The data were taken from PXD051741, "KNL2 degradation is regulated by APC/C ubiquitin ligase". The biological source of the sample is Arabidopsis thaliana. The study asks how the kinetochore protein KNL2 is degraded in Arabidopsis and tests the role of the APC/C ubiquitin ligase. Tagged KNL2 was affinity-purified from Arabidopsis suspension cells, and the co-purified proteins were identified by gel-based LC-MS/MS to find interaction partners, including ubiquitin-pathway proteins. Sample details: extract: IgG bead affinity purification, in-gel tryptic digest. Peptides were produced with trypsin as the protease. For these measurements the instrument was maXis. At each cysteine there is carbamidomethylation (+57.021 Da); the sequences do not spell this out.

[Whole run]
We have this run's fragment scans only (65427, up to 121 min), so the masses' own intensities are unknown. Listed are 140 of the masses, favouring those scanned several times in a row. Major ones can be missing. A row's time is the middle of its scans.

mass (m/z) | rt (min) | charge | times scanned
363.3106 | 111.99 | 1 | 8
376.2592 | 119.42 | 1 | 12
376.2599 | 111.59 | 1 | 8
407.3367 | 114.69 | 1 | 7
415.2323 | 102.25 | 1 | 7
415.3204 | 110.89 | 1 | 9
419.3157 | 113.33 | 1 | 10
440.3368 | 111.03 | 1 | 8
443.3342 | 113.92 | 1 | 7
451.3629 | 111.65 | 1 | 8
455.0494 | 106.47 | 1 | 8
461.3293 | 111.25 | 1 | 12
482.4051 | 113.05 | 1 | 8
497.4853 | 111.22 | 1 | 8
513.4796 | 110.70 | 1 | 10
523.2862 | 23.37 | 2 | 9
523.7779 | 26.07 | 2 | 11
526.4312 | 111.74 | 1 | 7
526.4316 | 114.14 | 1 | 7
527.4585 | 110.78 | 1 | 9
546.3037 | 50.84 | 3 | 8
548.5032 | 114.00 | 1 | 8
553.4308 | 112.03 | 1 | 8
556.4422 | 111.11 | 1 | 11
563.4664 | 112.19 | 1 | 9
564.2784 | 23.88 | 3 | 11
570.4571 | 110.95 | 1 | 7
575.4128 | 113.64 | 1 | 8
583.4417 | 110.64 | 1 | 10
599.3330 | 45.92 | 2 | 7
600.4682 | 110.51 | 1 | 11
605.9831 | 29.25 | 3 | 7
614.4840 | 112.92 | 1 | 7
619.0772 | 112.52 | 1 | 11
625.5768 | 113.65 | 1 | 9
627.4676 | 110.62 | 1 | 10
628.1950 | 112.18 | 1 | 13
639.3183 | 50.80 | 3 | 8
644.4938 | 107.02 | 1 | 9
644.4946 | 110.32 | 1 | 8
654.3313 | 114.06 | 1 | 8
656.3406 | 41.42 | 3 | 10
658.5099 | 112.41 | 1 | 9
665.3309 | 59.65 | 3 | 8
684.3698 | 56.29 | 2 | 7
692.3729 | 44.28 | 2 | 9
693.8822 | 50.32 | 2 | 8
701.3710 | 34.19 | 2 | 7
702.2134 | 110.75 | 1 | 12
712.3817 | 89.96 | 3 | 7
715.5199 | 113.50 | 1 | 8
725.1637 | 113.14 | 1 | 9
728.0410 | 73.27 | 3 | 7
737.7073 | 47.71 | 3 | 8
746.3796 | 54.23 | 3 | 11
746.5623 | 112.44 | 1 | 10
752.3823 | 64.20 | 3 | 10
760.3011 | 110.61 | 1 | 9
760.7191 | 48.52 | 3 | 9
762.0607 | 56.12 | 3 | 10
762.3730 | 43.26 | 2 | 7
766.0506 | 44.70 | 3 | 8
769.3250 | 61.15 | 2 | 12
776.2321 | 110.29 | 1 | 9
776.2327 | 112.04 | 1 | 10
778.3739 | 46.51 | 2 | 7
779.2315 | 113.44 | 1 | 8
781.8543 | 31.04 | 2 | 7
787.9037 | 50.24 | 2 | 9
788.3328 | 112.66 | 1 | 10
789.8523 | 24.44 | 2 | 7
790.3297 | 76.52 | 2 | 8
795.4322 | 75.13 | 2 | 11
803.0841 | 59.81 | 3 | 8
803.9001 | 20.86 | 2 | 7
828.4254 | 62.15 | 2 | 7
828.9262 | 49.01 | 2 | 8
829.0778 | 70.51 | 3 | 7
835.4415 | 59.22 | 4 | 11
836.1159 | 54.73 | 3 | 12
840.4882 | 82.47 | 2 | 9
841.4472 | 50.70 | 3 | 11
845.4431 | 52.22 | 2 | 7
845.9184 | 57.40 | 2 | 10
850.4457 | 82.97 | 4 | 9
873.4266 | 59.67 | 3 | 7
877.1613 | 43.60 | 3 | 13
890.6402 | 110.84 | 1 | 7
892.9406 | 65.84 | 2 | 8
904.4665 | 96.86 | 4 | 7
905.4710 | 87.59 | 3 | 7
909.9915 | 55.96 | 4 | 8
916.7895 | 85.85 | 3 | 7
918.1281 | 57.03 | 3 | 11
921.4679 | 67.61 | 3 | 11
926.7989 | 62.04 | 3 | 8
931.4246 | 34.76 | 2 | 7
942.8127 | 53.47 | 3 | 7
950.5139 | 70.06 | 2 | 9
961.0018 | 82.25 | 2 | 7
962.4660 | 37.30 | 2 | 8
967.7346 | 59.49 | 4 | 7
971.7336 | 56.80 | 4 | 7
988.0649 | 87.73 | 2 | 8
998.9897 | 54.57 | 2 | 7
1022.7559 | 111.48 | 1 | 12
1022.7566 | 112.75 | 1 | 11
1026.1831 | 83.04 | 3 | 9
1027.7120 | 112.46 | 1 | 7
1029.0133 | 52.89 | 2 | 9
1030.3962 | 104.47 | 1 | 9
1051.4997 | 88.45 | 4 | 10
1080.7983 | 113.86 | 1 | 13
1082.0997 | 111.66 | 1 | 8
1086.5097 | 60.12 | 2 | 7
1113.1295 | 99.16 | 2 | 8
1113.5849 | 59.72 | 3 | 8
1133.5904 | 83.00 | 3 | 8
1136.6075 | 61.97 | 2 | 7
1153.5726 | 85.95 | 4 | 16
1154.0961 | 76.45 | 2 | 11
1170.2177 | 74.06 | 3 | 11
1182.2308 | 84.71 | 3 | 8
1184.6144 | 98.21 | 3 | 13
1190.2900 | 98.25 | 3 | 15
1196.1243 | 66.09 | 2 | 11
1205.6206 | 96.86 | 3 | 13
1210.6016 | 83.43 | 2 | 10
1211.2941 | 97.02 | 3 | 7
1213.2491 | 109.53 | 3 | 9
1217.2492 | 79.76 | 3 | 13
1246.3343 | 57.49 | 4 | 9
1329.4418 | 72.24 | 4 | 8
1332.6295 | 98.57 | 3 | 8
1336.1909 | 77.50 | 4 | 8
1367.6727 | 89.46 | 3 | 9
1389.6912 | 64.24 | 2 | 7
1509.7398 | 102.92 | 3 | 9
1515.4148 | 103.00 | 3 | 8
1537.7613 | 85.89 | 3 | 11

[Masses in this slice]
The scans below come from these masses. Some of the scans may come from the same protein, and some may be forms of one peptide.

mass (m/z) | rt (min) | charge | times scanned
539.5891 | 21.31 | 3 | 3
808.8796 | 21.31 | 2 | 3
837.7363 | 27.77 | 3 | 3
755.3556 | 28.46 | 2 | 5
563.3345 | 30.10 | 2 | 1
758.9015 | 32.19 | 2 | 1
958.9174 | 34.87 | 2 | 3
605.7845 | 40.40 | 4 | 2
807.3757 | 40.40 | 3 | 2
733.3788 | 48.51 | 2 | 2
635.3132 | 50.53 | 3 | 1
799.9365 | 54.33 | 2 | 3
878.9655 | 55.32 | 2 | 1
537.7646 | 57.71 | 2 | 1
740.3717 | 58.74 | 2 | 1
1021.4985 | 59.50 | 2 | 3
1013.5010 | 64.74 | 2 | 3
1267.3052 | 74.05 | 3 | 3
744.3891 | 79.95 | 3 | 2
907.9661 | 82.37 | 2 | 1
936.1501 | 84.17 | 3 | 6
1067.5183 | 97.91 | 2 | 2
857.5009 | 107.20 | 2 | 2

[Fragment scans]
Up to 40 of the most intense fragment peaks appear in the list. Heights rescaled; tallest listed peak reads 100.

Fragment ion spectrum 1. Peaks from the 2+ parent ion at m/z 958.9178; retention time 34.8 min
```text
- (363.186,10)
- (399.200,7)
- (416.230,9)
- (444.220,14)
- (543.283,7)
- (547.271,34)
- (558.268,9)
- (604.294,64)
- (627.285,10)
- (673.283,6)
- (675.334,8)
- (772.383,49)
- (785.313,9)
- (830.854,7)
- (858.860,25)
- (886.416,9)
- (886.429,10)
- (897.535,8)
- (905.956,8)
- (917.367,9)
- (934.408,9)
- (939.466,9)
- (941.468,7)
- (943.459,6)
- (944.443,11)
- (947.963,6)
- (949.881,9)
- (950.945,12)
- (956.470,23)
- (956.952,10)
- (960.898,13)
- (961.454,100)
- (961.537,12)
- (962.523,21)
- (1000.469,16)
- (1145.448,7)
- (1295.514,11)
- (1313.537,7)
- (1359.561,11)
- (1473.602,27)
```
Matched peaks:
- y(3), 363.186
- a(4), 416.230
- b(4), 444.220
- y(5), 547.271
- b(5), 558.268
- y(6), 604.294
- b(6), 673.283
- y(7), 675.334
- y(8), 772.383
- b(7)-17, 785.313
- y(16)^2, 858.860
- y(9), 886.429
- b(8), 917.367
- y(10), 1000.469
- b(10), 1145.448
- b(12)-18, 1295.514
- b(12), 1313.537
- y(13), 1359.561
- y(14), 1473.602
Candidate: SLGWNDEDNNPAGPSSEK (0.99)

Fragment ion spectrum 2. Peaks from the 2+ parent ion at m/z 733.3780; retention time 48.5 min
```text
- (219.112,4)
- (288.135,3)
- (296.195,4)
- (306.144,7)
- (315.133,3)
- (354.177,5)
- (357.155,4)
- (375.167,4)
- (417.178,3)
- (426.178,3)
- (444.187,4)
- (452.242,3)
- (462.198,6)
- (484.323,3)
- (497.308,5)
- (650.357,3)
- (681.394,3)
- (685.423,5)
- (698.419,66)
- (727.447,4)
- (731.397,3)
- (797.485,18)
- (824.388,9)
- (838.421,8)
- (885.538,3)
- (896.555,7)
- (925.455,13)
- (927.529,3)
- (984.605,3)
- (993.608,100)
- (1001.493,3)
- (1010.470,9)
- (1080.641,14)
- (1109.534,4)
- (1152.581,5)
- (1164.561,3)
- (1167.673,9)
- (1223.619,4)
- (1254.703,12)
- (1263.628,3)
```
Matched peaks:
- y(6), 650.357
- y(8), 838.421
- y(9), 925.455
- y(12), 1152.581
- y(13), 1223.619
Candidate: ELAGGLSGMYIGAAR (0.90)

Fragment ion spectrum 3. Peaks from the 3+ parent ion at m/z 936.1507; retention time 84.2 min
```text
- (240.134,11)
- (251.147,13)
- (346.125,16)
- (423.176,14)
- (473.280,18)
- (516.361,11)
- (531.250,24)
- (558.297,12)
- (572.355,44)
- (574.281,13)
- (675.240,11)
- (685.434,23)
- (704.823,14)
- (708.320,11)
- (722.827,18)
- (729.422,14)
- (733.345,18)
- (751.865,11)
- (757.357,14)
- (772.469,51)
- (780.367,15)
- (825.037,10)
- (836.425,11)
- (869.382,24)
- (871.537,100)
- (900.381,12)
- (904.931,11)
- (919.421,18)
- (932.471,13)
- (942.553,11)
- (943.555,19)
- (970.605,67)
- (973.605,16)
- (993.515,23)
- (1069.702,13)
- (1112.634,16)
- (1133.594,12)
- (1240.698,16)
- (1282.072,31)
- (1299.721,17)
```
Matched peaks:
- internal DET, 346.125
- y(4), 473.280
- y(5), 572.355
- y(6), 685.434
- b(12)^2, 704.823
- y(7), 772.469
- b(15)^2, 869.382
- y(8), 871.537
- y(9), 970.605
- y(12), 1299.721
Candidate: YSIKDDLLDETDVDDVVVSLVNLAR (0.90)

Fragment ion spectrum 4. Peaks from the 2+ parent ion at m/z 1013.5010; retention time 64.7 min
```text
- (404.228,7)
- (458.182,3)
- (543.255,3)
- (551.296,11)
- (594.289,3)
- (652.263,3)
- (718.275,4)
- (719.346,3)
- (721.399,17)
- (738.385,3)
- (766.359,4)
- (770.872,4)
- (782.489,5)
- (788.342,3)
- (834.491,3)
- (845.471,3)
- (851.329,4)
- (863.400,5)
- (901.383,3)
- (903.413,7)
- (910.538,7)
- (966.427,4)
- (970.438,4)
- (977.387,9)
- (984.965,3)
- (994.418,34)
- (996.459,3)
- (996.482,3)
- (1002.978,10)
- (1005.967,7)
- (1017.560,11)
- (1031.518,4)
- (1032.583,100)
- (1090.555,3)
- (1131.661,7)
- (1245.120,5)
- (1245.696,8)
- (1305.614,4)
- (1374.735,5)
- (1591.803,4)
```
Matched peaks:
- y(3), 404.228
- y(4), 551.296
- b(5), 652.263
- y(6), 721.399
- y(7), 834.491
- a(8), 966.427
- b(8)-17, 977.387
- b(8), 994.418
- y(9), 1032.583
- y(10), 1131.661
- y(11), 1245.696
- b(11), 1305.614
- y(12), 1374.735
Candidate: LYEMDENVPTLGLFTQR (0.99)

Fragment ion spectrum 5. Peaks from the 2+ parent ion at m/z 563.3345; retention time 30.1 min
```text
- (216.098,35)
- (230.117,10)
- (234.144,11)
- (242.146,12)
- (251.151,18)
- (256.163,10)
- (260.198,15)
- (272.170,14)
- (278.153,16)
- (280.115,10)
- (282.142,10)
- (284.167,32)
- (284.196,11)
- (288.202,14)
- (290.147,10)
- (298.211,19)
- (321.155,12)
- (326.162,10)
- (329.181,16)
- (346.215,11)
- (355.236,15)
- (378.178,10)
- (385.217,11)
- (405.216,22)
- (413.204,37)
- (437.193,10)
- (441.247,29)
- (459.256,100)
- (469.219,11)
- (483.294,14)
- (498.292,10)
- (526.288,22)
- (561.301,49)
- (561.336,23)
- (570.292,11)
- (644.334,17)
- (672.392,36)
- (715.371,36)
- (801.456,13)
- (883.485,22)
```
Matched peaks:
- internal GTG, 216.098
- b(3), 298.211
- internal LIAG, 355.236
- y(5)-18, 441.247
- y(5), 459.256
- y(6)-17, 570.292
- y(7), 644.334
- y(8), 715.371
Candidate: AILIAGQPGTGK (0.80)

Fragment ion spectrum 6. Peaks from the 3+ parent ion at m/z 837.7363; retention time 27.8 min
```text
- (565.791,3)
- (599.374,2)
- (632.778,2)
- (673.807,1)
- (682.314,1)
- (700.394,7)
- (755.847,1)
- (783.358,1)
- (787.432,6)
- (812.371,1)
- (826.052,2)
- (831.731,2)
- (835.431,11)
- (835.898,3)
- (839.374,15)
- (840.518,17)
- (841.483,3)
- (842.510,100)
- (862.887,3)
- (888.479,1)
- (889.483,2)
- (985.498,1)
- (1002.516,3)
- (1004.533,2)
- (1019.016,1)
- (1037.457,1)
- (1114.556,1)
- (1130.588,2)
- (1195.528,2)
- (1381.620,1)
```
Matched peaks:
- y(10)^2, 565.791
- b(12)-18^2, 632.778
- b(13)-18^2, 682.314
- y(6), 700.394
- y(7), 787.432
- b(15)^2, 812.371
- precursor-18^3, 831.731
- b(16)^2, 862.887
- y(8), 888.479
- y(9)-17, 985.498
- y(9), 1002.516
- y(19)^2, 1019.016
- b(9), 1037.457
- y(10), 1130.588
- b(11), 1195.528
- b(13), 1381.620
Candidate: EESEPSHIQSASVQNTSPQNTLK (0.90)

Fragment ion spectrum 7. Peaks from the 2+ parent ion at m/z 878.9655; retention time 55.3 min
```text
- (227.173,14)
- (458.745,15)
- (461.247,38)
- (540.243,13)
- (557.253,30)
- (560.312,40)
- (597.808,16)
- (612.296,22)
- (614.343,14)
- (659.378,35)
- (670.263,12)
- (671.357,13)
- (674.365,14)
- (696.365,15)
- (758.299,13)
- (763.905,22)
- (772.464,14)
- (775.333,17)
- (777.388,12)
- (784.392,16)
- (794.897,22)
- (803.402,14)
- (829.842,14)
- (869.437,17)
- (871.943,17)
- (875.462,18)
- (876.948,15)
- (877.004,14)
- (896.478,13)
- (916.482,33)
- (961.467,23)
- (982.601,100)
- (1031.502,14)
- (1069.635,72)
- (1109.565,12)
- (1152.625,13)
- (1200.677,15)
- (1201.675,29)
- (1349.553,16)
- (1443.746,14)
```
Matched peaks:
- internal IL, 227.173
- y(4), 461.247
- b(5), 557.253
- y(5), 560.312
- y(6), 659.378
- b(7)-17, 758.299
- y(7), 772.464
- b(7), 775.333
- y(9), 982.601
- y(10), 1069.635
- y(11), 1200.677
- y(13), 1443.746
Candidate: ALENEMSPILVVATNR (0.99)

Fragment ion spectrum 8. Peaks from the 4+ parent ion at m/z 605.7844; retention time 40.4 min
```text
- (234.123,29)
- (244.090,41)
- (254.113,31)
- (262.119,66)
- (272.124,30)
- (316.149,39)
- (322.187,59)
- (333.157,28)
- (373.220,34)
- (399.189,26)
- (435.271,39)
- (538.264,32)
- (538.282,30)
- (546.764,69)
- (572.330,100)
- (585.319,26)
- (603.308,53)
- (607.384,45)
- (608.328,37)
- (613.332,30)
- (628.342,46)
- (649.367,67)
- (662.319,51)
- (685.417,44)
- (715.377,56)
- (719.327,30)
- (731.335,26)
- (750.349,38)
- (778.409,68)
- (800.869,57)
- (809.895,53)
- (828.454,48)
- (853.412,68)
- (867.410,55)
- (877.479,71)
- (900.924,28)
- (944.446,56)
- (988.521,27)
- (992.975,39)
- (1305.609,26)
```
Matched peaks:
- a(2), 234.123
- internal SSP-18, 254.113
- b(2), 262.119
- internal SSP, 272.124
- y(2), 322.187
- y(3), 435.271
- y(9)^2, 538.282
- y(4), 572.330
- y(18)^3, 662.319
- y(5), 685.417
- y(13)^2, 750.349
- y(14)^2, 800.869
- y(16)^2, 900.924
- y(17)^2, 944.446
- y(8), 988.521
- y(18)^2, 992.975
- y(11), 1305.609
Candidate: FNSSPSSLTGHDDSSSEIHIFR (0.99)

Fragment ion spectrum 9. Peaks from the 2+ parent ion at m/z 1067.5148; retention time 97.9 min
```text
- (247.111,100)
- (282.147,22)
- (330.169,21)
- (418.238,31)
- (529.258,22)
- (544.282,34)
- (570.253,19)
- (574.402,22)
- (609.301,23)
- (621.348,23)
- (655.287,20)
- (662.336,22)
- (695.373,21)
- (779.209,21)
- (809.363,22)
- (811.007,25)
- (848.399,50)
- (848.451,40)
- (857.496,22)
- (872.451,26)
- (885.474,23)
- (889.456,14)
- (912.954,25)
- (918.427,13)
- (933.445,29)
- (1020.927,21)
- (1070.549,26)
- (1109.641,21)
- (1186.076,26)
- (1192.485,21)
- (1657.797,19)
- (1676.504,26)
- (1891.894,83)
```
Matched peaks:
- b(3), 330.169
- y(6), 662.336
- b(7), 848.399
- y(8)-17, 872.451
- y(8), 889.456
- y(14), 1657.797
Candidate: DTLFEELSYFLNGIEESK (0.90)

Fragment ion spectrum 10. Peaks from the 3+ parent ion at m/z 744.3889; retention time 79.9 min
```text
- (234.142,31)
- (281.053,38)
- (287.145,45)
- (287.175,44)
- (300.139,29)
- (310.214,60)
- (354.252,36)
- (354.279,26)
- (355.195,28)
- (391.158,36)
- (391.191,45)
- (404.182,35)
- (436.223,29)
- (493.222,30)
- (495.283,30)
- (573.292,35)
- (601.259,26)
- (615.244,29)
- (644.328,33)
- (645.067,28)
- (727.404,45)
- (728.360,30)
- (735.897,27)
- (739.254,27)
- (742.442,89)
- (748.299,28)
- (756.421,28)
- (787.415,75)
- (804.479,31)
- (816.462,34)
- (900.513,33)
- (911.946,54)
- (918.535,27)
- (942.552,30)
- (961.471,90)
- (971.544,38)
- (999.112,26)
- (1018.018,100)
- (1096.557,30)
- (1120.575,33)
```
Matched peaks:
- y(4)^2, 287.145
- b(3), 310.214
- y(3), 436.223
- y(4), 573.292
- y(6), 787.415
- y(7), 900.513
- y(15)^2, 911.946
- y(16)^2, 961.471
- y(8), 971.544
- y(17)^2, 1018.018
Candidate: PVLVESMFDEIALTLHNFR (0.90)

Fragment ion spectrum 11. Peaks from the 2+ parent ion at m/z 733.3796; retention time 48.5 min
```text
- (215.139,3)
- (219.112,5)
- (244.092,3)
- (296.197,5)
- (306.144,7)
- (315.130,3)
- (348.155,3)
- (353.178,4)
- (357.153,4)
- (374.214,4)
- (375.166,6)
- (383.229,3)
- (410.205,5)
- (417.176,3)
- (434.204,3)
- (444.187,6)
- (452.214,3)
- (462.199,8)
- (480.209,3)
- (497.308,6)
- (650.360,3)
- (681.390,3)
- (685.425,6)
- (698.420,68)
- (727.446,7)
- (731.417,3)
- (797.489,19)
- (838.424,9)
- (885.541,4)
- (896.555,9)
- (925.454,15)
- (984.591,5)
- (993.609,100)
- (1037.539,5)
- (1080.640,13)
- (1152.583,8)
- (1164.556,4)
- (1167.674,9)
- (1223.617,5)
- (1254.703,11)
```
Same precursor as scan 2 and at about the same time. Recurring here: that scan's y(6), y(8), y(9), y(12) and y(13).
Matched peaks:
- a(2), 215.139
- b(4)-18, 353.178
- y(4), 374.214
- b(5)-18, 410.205
- y(6), 650.360
- y(8), 838.424
- y(9), 925.454
- y(12), 1152.583
- y(13), 1223.617
Candidate: ELAGGLSGMYIGAAR (0.90)

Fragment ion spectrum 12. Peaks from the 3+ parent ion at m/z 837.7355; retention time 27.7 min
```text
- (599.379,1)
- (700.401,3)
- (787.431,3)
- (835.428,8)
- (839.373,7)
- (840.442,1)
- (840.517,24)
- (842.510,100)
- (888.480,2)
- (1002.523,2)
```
Same precursor as scan 6 and at about the same time. Shared peaks include scan 6's y(6), y(7), y(8) and y(9).
Matched peaks:
- y(6), 700.401
- y(7), 787.431
- y(8), 888.480
- y(9), 1002.523
Candidate: EESEPSHIQSASVQNTSPQNTLK (0.60)

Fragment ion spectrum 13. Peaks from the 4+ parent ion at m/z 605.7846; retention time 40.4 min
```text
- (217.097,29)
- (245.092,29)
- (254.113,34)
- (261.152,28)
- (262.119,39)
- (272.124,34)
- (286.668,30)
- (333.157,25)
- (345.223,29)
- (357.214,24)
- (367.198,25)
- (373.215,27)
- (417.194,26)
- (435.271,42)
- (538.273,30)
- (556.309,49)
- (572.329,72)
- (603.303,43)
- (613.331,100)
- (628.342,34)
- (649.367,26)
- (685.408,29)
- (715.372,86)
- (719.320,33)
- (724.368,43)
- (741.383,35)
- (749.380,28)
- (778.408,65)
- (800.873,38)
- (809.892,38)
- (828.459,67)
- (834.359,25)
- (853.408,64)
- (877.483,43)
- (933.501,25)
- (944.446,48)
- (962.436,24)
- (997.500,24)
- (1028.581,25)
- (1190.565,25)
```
Same precursor as scan 8 and at about the same time. Shared peaks include that scan's b(2), y(3), y(4), y(5), y(9)^2, y(14)^2 and y(17)^2.
Matched peaks:
- b(2)-17, 245.092
- internal SSP-18, 254.113
- b(2), 262.119
- internal SSP, 272.124
- y(4)^2, 286.668
- internal SSEI, 417.194
- y(3), 435.271
- y(9)^2, 538.273
- y(4), 572.329
- y(5), 685.408
- y(14)^2, 800.873
- y(17)^2, 944.446
- y(10), 1190.565
Candidate: FNSSPSSLTGHDDSSSEIHIFR (0.90)

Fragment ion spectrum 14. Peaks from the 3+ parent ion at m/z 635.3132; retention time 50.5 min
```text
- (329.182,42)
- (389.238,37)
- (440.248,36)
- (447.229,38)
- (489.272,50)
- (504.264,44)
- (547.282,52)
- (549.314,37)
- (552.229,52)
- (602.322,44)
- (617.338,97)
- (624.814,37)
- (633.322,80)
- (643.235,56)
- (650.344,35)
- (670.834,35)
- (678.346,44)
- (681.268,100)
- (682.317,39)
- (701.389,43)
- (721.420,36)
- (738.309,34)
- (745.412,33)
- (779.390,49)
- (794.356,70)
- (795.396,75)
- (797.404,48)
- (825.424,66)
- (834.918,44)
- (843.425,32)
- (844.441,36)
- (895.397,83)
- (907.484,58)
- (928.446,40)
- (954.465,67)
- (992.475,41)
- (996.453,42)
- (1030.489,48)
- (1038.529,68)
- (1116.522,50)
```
Matched peaks:
- b(10)-17^2, 547.282
- y(4), 552.229
- y(5), 681.268
- y(6), 794.356
- b(7), 795.396
- y(7), 895.397
- y(8), 996.453
Candidate: LSVTHEQITTLEDMMR (0.90)
Likely also present: NPDDGGSIVQSLQISTMFTHHQK (4+, m/z 635.81): b(7) 643.235, y(6) 797.404, y(7) 928.446, y(9) 1116.522

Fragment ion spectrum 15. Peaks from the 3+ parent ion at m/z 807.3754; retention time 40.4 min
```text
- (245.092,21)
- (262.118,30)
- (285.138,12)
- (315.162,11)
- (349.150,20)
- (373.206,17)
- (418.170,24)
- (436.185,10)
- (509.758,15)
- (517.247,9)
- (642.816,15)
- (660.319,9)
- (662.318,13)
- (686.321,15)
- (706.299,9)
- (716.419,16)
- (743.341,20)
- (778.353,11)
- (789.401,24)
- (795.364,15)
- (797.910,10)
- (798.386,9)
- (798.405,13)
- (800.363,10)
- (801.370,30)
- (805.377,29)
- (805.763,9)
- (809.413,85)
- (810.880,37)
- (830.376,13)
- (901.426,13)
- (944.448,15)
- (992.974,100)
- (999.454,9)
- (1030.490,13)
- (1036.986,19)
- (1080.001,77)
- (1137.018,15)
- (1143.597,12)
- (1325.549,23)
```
The same neutral mass as scan 8, in a different charge state and at about the same time. The peaks in common include that scan's b(2), y(17)^2 and y(18)^2.
Matched peaks:
- b(2)-17, 245.092
- b(2), 262.118
- b(3), 349.150
- b(4)-18, 418.170
- b(4), 436.185
- precursor-18^3, 801.370
- y(17)^2, 944.448
- y(18)^2, 992.974
- y(20)^2, 1080.001
- y(21)^2, 1137.018
Candidate: FNSSPSSLTGHDDSSSEIHIFR (0.60)

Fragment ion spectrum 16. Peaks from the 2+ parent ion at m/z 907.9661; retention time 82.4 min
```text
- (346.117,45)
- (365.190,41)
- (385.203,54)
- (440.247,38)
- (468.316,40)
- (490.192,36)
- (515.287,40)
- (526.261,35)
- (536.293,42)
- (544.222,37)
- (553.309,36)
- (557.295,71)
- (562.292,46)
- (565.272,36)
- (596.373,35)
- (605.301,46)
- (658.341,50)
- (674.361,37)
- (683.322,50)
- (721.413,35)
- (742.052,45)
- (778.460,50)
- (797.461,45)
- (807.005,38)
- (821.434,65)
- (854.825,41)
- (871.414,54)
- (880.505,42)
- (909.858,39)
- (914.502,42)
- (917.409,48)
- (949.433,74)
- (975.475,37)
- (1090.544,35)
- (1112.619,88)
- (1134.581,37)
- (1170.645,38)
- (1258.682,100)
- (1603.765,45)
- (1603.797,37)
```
Matched peaks: no ion series assigned
Candidate: not identified

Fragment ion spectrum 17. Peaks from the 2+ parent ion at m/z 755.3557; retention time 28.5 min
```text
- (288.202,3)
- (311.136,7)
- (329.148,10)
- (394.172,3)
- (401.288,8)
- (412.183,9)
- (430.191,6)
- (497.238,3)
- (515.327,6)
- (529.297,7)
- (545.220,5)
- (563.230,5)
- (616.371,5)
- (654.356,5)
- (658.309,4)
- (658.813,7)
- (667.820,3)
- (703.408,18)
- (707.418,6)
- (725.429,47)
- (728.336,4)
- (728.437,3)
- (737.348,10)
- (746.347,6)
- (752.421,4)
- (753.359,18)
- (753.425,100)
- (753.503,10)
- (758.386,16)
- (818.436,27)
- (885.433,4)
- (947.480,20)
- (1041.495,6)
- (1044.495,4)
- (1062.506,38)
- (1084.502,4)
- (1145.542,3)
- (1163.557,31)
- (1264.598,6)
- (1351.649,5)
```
Matched peaks:
- y(2), 288.202
- b(4)-18, 329.148
- y(3), 401.288
- b(5)-18, 430.191
- y(4), 515.327
- b(6)-18, 545.220
- b(6), 563.230
- y(5), 616.371
- y(6), 703.408
- precursor-18^2, 746.347
- y(7), 818.436
- y(8), 947.480
- y(9)-18, 1044.495
- y(9), 1062.506
- y(10)-18, 1145.542
- y(10), 1163.557
- y(11), 1264.598
Candidate: TGSTTDEDSTNLIR (0.99)

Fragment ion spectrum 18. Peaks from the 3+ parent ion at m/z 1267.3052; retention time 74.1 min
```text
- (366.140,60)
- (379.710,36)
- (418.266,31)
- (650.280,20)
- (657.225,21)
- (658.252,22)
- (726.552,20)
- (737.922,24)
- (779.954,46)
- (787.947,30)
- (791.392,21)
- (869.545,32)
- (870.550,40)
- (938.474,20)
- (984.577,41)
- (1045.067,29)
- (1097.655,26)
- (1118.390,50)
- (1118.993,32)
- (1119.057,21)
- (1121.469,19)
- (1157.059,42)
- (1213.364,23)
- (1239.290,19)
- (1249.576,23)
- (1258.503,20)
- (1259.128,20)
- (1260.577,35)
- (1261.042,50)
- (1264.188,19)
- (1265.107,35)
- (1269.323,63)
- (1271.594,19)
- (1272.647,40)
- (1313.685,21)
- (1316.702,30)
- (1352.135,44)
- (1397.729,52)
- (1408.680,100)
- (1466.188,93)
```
Matched peaks:
- y(4), 418.266
- y(8), 869.545
- y(9), 984.577
- y(10), 1097.655
- b(25)^2, 1352.135
- b(26)^2, 1408.680
- b(27)^2, 1466.188
Candidate: TLEAQLEDSTSSKPEPVDDVAVEDFLDPQLLSALK (0.60)

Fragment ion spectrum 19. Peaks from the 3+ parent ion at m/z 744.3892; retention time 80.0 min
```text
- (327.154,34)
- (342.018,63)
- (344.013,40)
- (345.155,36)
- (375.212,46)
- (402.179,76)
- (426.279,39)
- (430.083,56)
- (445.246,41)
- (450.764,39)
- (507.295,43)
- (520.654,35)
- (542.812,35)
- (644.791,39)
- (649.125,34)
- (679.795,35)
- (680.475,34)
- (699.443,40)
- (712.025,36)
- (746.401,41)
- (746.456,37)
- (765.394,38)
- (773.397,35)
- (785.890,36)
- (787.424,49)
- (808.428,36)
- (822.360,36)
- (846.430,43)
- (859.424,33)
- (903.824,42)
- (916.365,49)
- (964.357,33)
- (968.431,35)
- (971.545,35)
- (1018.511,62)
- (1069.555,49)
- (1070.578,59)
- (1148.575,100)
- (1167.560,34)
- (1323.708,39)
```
Matched peaks:
- y(7)^2, 450.764
- y(9)^2, 542.812
- y(6), 787.424
- y(8), 971.545
- b(9), 1018.511
Candidate: PVLVESMFDEIALTLHNFR (0.65)

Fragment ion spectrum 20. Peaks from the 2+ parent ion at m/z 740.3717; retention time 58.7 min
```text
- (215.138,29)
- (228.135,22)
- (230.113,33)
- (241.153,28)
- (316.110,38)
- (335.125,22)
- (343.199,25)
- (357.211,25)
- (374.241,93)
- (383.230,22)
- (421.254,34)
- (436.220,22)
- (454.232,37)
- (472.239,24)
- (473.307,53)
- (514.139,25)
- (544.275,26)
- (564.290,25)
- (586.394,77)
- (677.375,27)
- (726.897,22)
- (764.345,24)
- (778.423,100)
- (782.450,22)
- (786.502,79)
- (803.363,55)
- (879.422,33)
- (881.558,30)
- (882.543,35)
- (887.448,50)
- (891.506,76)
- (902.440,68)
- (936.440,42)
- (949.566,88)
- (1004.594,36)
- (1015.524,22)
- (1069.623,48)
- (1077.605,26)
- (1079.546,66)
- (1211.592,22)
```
Matched peaks:
- y(3)-17, 357.211
- y(3), 374.241
- y(4), 473.307
- b(5)-17, 514.139
- y(5), 586.394
- y(7), 786.502
- y(8), 949.566
Candidate: DGNDEYSLLVNLK (0.90)

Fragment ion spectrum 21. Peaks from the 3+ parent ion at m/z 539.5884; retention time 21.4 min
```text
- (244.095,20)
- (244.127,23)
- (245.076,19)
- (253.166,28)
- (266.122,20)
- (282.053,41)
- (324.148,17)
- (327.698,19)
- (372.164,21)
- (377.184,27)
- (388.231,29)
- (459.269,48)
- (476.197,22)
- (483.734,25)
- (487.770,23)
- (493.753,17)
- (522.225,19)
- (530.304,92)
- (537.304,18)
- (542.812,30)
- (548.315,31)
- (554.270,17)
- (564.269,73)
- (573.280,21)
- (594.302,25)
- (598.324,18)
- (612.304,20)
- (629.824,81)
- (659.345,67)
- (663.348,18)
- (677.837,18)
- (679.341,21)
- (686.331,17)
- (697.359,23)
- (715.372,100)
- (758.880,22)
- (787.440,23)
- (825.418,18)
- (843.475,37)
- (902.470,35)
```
Matched peaks:
- b(2), 244.095
- y(3), 388.231
- y(4), 459.269
- y(5), 530.304
- y(10)-18^2, 564.269
- y(10)^2, 573.280
- y(11)^2, 629.824
- y(6), 659.345
- y(7), 787.440
- y(8), 902.470
Candidate: NEDLQDDKEAANVR (0.99)

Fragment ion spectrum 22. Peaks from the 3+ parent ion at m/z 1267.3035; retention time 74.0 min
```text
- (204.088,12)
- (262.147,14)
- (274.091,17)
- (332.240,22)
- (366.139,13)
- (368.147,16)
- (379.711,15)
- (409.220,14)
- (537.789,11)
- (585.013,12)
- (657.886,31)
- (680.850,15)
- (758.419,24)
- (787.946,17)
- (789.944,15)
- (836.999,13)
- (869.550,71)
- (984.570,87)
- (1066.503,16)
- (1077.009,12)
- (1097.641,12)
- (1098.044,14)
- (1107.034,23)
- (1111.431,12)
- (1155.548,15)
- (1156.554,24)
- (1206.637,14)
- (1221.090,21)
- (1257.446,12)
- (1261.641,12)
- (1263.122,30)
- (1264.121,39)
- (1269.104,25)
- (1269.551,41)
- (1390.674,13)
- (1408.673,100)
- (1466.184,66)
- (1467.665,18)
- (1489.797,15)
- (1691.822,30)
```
Matched peaks:
- y(8), 869.550
- y(9), 984.570
- y(10), 1097.641
- b(21)^2, 1107.034
- b(22)^2, 1156.554
- b(23)^2, 1221.090
- precursor-17^3, 1261.641
- b(13), 1390.674
- b(26)^2, 1408.673
- b(27)^2, 1466.184
- b(31)^2, 1691.822
Candidate: TLEAQLEDSTSSKPEPVDDVAVEDFLDPQLLSALK (0.60)

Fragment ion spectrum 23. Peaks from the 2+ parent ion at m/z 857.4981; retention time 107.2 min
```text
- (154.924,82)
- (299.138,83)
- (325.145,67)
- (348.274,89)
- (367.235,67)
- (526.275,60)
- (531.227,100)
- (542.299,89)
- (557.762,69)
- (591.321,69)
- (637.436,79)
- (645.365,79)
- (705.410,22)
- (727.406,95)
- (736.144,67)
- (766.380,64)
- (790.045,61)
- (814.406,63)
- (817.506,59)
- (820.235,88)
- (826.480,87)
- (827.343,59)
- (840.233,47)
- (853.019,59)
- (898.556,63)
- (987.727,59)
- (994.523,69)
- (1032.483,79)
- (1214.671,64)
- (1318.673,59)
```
Matched peaks:
- y(5), 591.321
- b(6), 727.406
- y(7), 817.506
- b(7), 826.480
Candidate: [-17.0265]-QLLFLEVAILPFATR (0.90)

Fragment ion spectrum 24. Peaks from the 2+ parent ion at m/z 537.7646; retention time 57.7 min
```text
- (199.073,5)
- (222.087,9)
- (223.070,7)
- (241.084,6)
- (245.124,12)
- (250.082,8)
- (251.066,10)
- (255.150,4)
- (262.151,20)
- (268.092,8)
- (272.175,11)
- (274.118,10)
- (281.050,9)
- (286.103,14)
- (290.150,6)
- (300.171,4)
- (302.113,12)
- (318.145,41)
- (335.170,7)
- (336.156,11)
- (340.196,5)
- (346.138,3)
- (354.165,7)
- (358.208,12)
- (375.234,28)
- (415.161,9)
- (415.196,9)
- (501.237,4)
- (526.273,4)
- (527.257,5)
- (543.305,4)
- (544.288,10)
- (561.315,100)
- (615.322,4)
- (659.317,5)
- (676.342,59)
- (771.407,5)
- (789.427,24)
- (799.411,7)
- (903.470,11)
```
Matched peaks: no ion series assigned
Candidate: none found

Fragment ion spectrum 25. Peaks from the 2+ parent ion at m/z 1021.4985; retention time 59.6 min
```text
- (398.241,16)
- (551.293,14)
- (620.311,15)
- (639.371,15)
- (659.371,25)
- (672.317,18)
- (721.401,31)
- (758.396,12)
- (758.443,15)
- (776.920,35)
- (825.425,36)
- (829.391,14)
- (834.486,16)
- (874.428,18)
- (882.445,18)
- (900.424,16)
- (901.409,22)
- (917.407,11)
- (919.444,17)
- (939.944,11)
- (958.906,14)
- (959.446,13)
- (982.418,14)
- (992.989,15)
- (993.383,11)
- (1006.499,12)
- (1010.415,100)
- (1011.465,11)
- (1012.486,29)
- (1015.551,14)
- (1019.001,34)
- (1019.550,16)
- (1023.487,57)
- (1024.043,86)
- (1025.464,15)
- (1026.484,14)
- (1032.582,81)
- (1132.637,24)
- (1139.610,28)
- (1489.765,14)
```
Compared with scan 4, the neutral mass is about 16.00 Da heavier. Recurring here: that scan's y(4), y(6), y(7) and y(9). Shifted by that mass: that scan's b(8) to 1010.415.
Matched peaks:
- y(4), 551.293
- y(6), 721.401
- y(7), 834.486
- y(15)-18^2, 874.428
- a(8), 982.418
- b(8)-17, 993.383
- b(8), 1010.415
- precursor-18^2, 1012.486
- y(9)-17, 1015.551
- y(9), 1032.582
- y(13), 1489.765
Candidate: LYEM[+15.9949]DENVPTLGLFTQR (0.90)

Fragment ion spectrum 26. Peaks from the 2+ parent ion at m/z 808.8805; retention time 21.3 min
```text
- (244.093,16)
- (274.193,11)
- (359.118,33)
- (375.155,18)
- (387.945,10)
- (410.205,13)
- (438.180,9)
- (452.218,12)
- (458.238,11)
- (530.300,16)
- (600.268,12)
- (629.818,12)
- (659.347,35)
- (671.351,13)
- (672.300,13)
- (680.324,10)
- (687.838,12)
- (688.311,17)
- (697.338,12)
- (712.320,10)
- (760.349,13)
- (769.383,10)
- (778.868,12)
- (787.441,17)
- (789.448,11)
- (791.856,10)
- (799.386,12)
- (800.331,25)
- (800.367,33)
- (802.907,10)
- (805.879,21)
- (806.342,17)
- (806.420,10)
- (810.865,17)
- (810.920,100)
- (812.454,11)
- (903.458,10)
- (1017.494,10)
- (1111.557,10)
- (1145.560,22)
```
The same neutral mass as scan 21, at another charge and at about the same time. Shared peaks include scan 21's b(2), y(5), y(6), y(7) and y(11)^2.
Matched peaks:
- b(2), 244.093
- b(3), 359.118
- y(5), 530.300
- b(5), 600.268
- y(11)^2, 629.818
- y(6), 659.347
- b(12)^2, 672.300
- y(7), 787.441
- precursor-17^2, 800.367
- y(9), 1017.494
- y(10), 1145.560
Candidate: NEDLQDDKEAANVR (0.99)

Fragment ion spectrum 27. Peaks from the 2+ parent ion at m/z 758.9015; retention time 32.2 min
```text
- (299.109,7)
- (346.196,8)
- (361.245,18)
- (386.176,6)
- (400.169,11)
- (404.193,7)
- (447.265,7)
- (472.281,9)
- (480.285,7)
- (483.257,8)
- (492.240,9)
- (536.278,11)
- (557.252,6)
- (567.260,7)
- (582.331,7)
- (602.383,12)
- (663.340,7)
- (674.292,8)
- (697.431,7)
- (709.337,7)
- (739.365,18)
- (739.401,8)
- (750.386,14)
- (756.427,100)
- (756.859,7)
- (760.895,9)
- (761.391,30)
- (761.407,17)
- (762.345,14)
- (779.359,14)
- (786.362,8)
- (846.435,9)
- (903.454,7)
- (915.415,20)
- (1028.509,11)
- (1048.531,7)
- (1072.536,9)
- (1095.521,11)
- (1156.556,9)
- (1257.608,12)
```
Matched peaks:
- y(3), 361.245
- b(3), 386.176
- y(4)-17, 472.281
- y(5), 602.383
- precursor-17^2, 750.386
- b(7), 786.362
- b(8), 915.415
- b(9), 1028.509
- b(10), 1156.556
- b(11), 1257.608
Candidate: NRDESLAEIQTLK (0.99)

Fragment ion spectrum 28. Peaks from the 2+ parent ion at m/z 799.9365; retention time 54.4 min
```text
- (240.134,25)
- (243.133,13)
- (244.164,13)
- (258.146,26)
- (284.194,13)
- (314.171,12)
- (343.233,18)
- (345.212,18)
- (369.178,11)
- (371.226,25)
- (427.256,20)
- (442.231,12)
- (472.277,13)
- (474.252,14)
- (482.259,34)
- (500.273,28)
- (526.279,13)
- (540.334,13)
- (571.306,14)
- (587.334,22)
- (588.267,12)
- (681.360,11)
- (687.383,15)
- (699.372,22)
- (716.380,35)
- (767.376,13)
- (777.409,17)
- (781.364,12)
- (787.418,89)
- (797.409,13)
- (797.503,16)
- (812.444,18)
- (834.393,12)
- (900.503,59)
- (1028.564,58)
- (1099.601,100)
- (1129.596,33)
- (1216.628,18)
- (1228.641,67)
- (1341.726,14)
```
Matched peaks:
- b(3)-18, 240.134
- internal LE, 243.133
- y(2), 244.164
- b(3), 258.146
- internal LEA, 314.171
- a(4), 343.233
- y(3), 345.212
- b(4), 371.226
- internal LAEL, 427.256
- internal LEAQ, 442.231
- a(5), 472.277
- y(4), 474.252
- b(5)-18, 482.259
- b(5), 500.273
- b(6), 571.306
- y(5), 587.334
- b(7)-18, 681.360
- b(7), 699.372
- y(6), 716.380
- y(7), 787.418
- b(8), 812.444
- y(8), 900.503
- y(9), 1028.564
- y(10), 1099.601
- y(11), 1228.641
- y(12), 1341.726
Candidate: ASVLEAQLAELETPK (0.99)

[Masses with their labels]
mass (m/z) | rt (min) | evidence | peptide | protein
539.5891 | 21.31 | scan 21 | NEDLQDDKEAANVR | SCC3
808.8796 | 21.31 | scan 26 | NEDLQDDKEAANVR | SCC3
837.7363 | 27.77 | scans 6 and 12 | EESEPSHIQSASVQNTSPQNTLK | FYVE-type domain-containing protein (A0A5S9WNN9)
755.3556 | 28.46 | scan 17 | TGSTTDEDSTNLIR | SCC3
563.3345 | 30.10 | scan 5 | AILIAGQPGTGK (uncertain) | RuvB-like helicase (A0A654GEZ2), if the peptide is right
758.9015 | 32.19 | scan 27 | NRDESLAEIQTLK | FYVE-type domain-containing protein (A0A5S9WNN9)
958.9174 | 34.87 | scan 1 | SLGWNDEDNNPAGPSSEK | FYVE-type domain-containing protein (A0A5S9WNN9)
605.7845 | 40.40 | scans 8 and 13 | FNSSPSSLTGHDDSSSEIHIFR | SCC3
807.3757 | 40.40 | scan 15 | FNSSPSSLTGHDDSSSEIHIFR (uncertain) | SCC3, if the peptide is right
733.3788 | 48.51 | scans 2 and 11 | ELAGGLSGMYIGAAR | SCC3
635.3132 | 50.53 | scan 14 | LSVTHEQITTLEDMMR | SCC3
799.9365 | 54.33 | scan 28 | ASVLEAQLAELETPK | FYVE-type domain-containing protein (A0A5S9WNN9)
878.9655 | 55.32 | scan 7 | ALENEMSPILVVATNR | RuvB-like helicase (A0A654GEZ2)
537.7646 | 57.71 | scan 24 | unknown | -
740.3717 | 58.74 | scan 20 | DGNDEYSLLVNLK | SCC3
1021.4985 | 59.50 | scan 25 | LYEM[+15.9949]DENVPTLGLFTQR | SCC3
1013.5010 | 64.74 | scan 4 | LYEMDENVPTLGLFTQR | SCC3
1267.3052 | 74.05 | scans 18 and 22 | TLEAQLEDSTSSKPEPVDDVAVEDFLDPQLLSALK (uncertain) | FYVE-type domain-containing protein (A0A5S9WNN9), if the peptide is right
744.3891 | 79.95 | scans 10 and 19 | PVLVESMFDEIALTLHNFR | SCC3
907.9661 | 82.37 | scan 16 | unknown | -
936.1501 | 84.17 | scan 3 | YSIKDDLLDETDVDDVVVSLVNLAR | SCC3
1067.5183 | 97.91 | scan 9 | DTLFEELSYFLNGIEESK | SCC3
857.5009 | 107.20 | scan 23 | [-17.0265]-QLLFLEVAILPFATR | SCC3

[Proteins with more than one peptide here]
- Scans 1, 6, 27 and 28: 4 peptides of FYVE-type domain-containing protein (C24_LOCUS5034, A0A5S9WNN9). These scans cover residues 422-434, 584-601, 785-799 and 913-935 of its 1171 residues. Scans 12, 18 and 22 may belong here too.
- Scans 2, 3, 4, 8, 9, 10, 11, 13, 14, 17, 20, 21, 23, 25 and 26: 11 peptides of Sister-chromatid cohesion protein 3 (SCC3, O82265). These scans cover residues 114-138, 253-268, 336-352, 421-442, 488-501, 653-665, 675-693, 737-754, 920-934, 959-973 and 1019-1032 of its 1098 residues. Scans 15 and 19 may belong here too.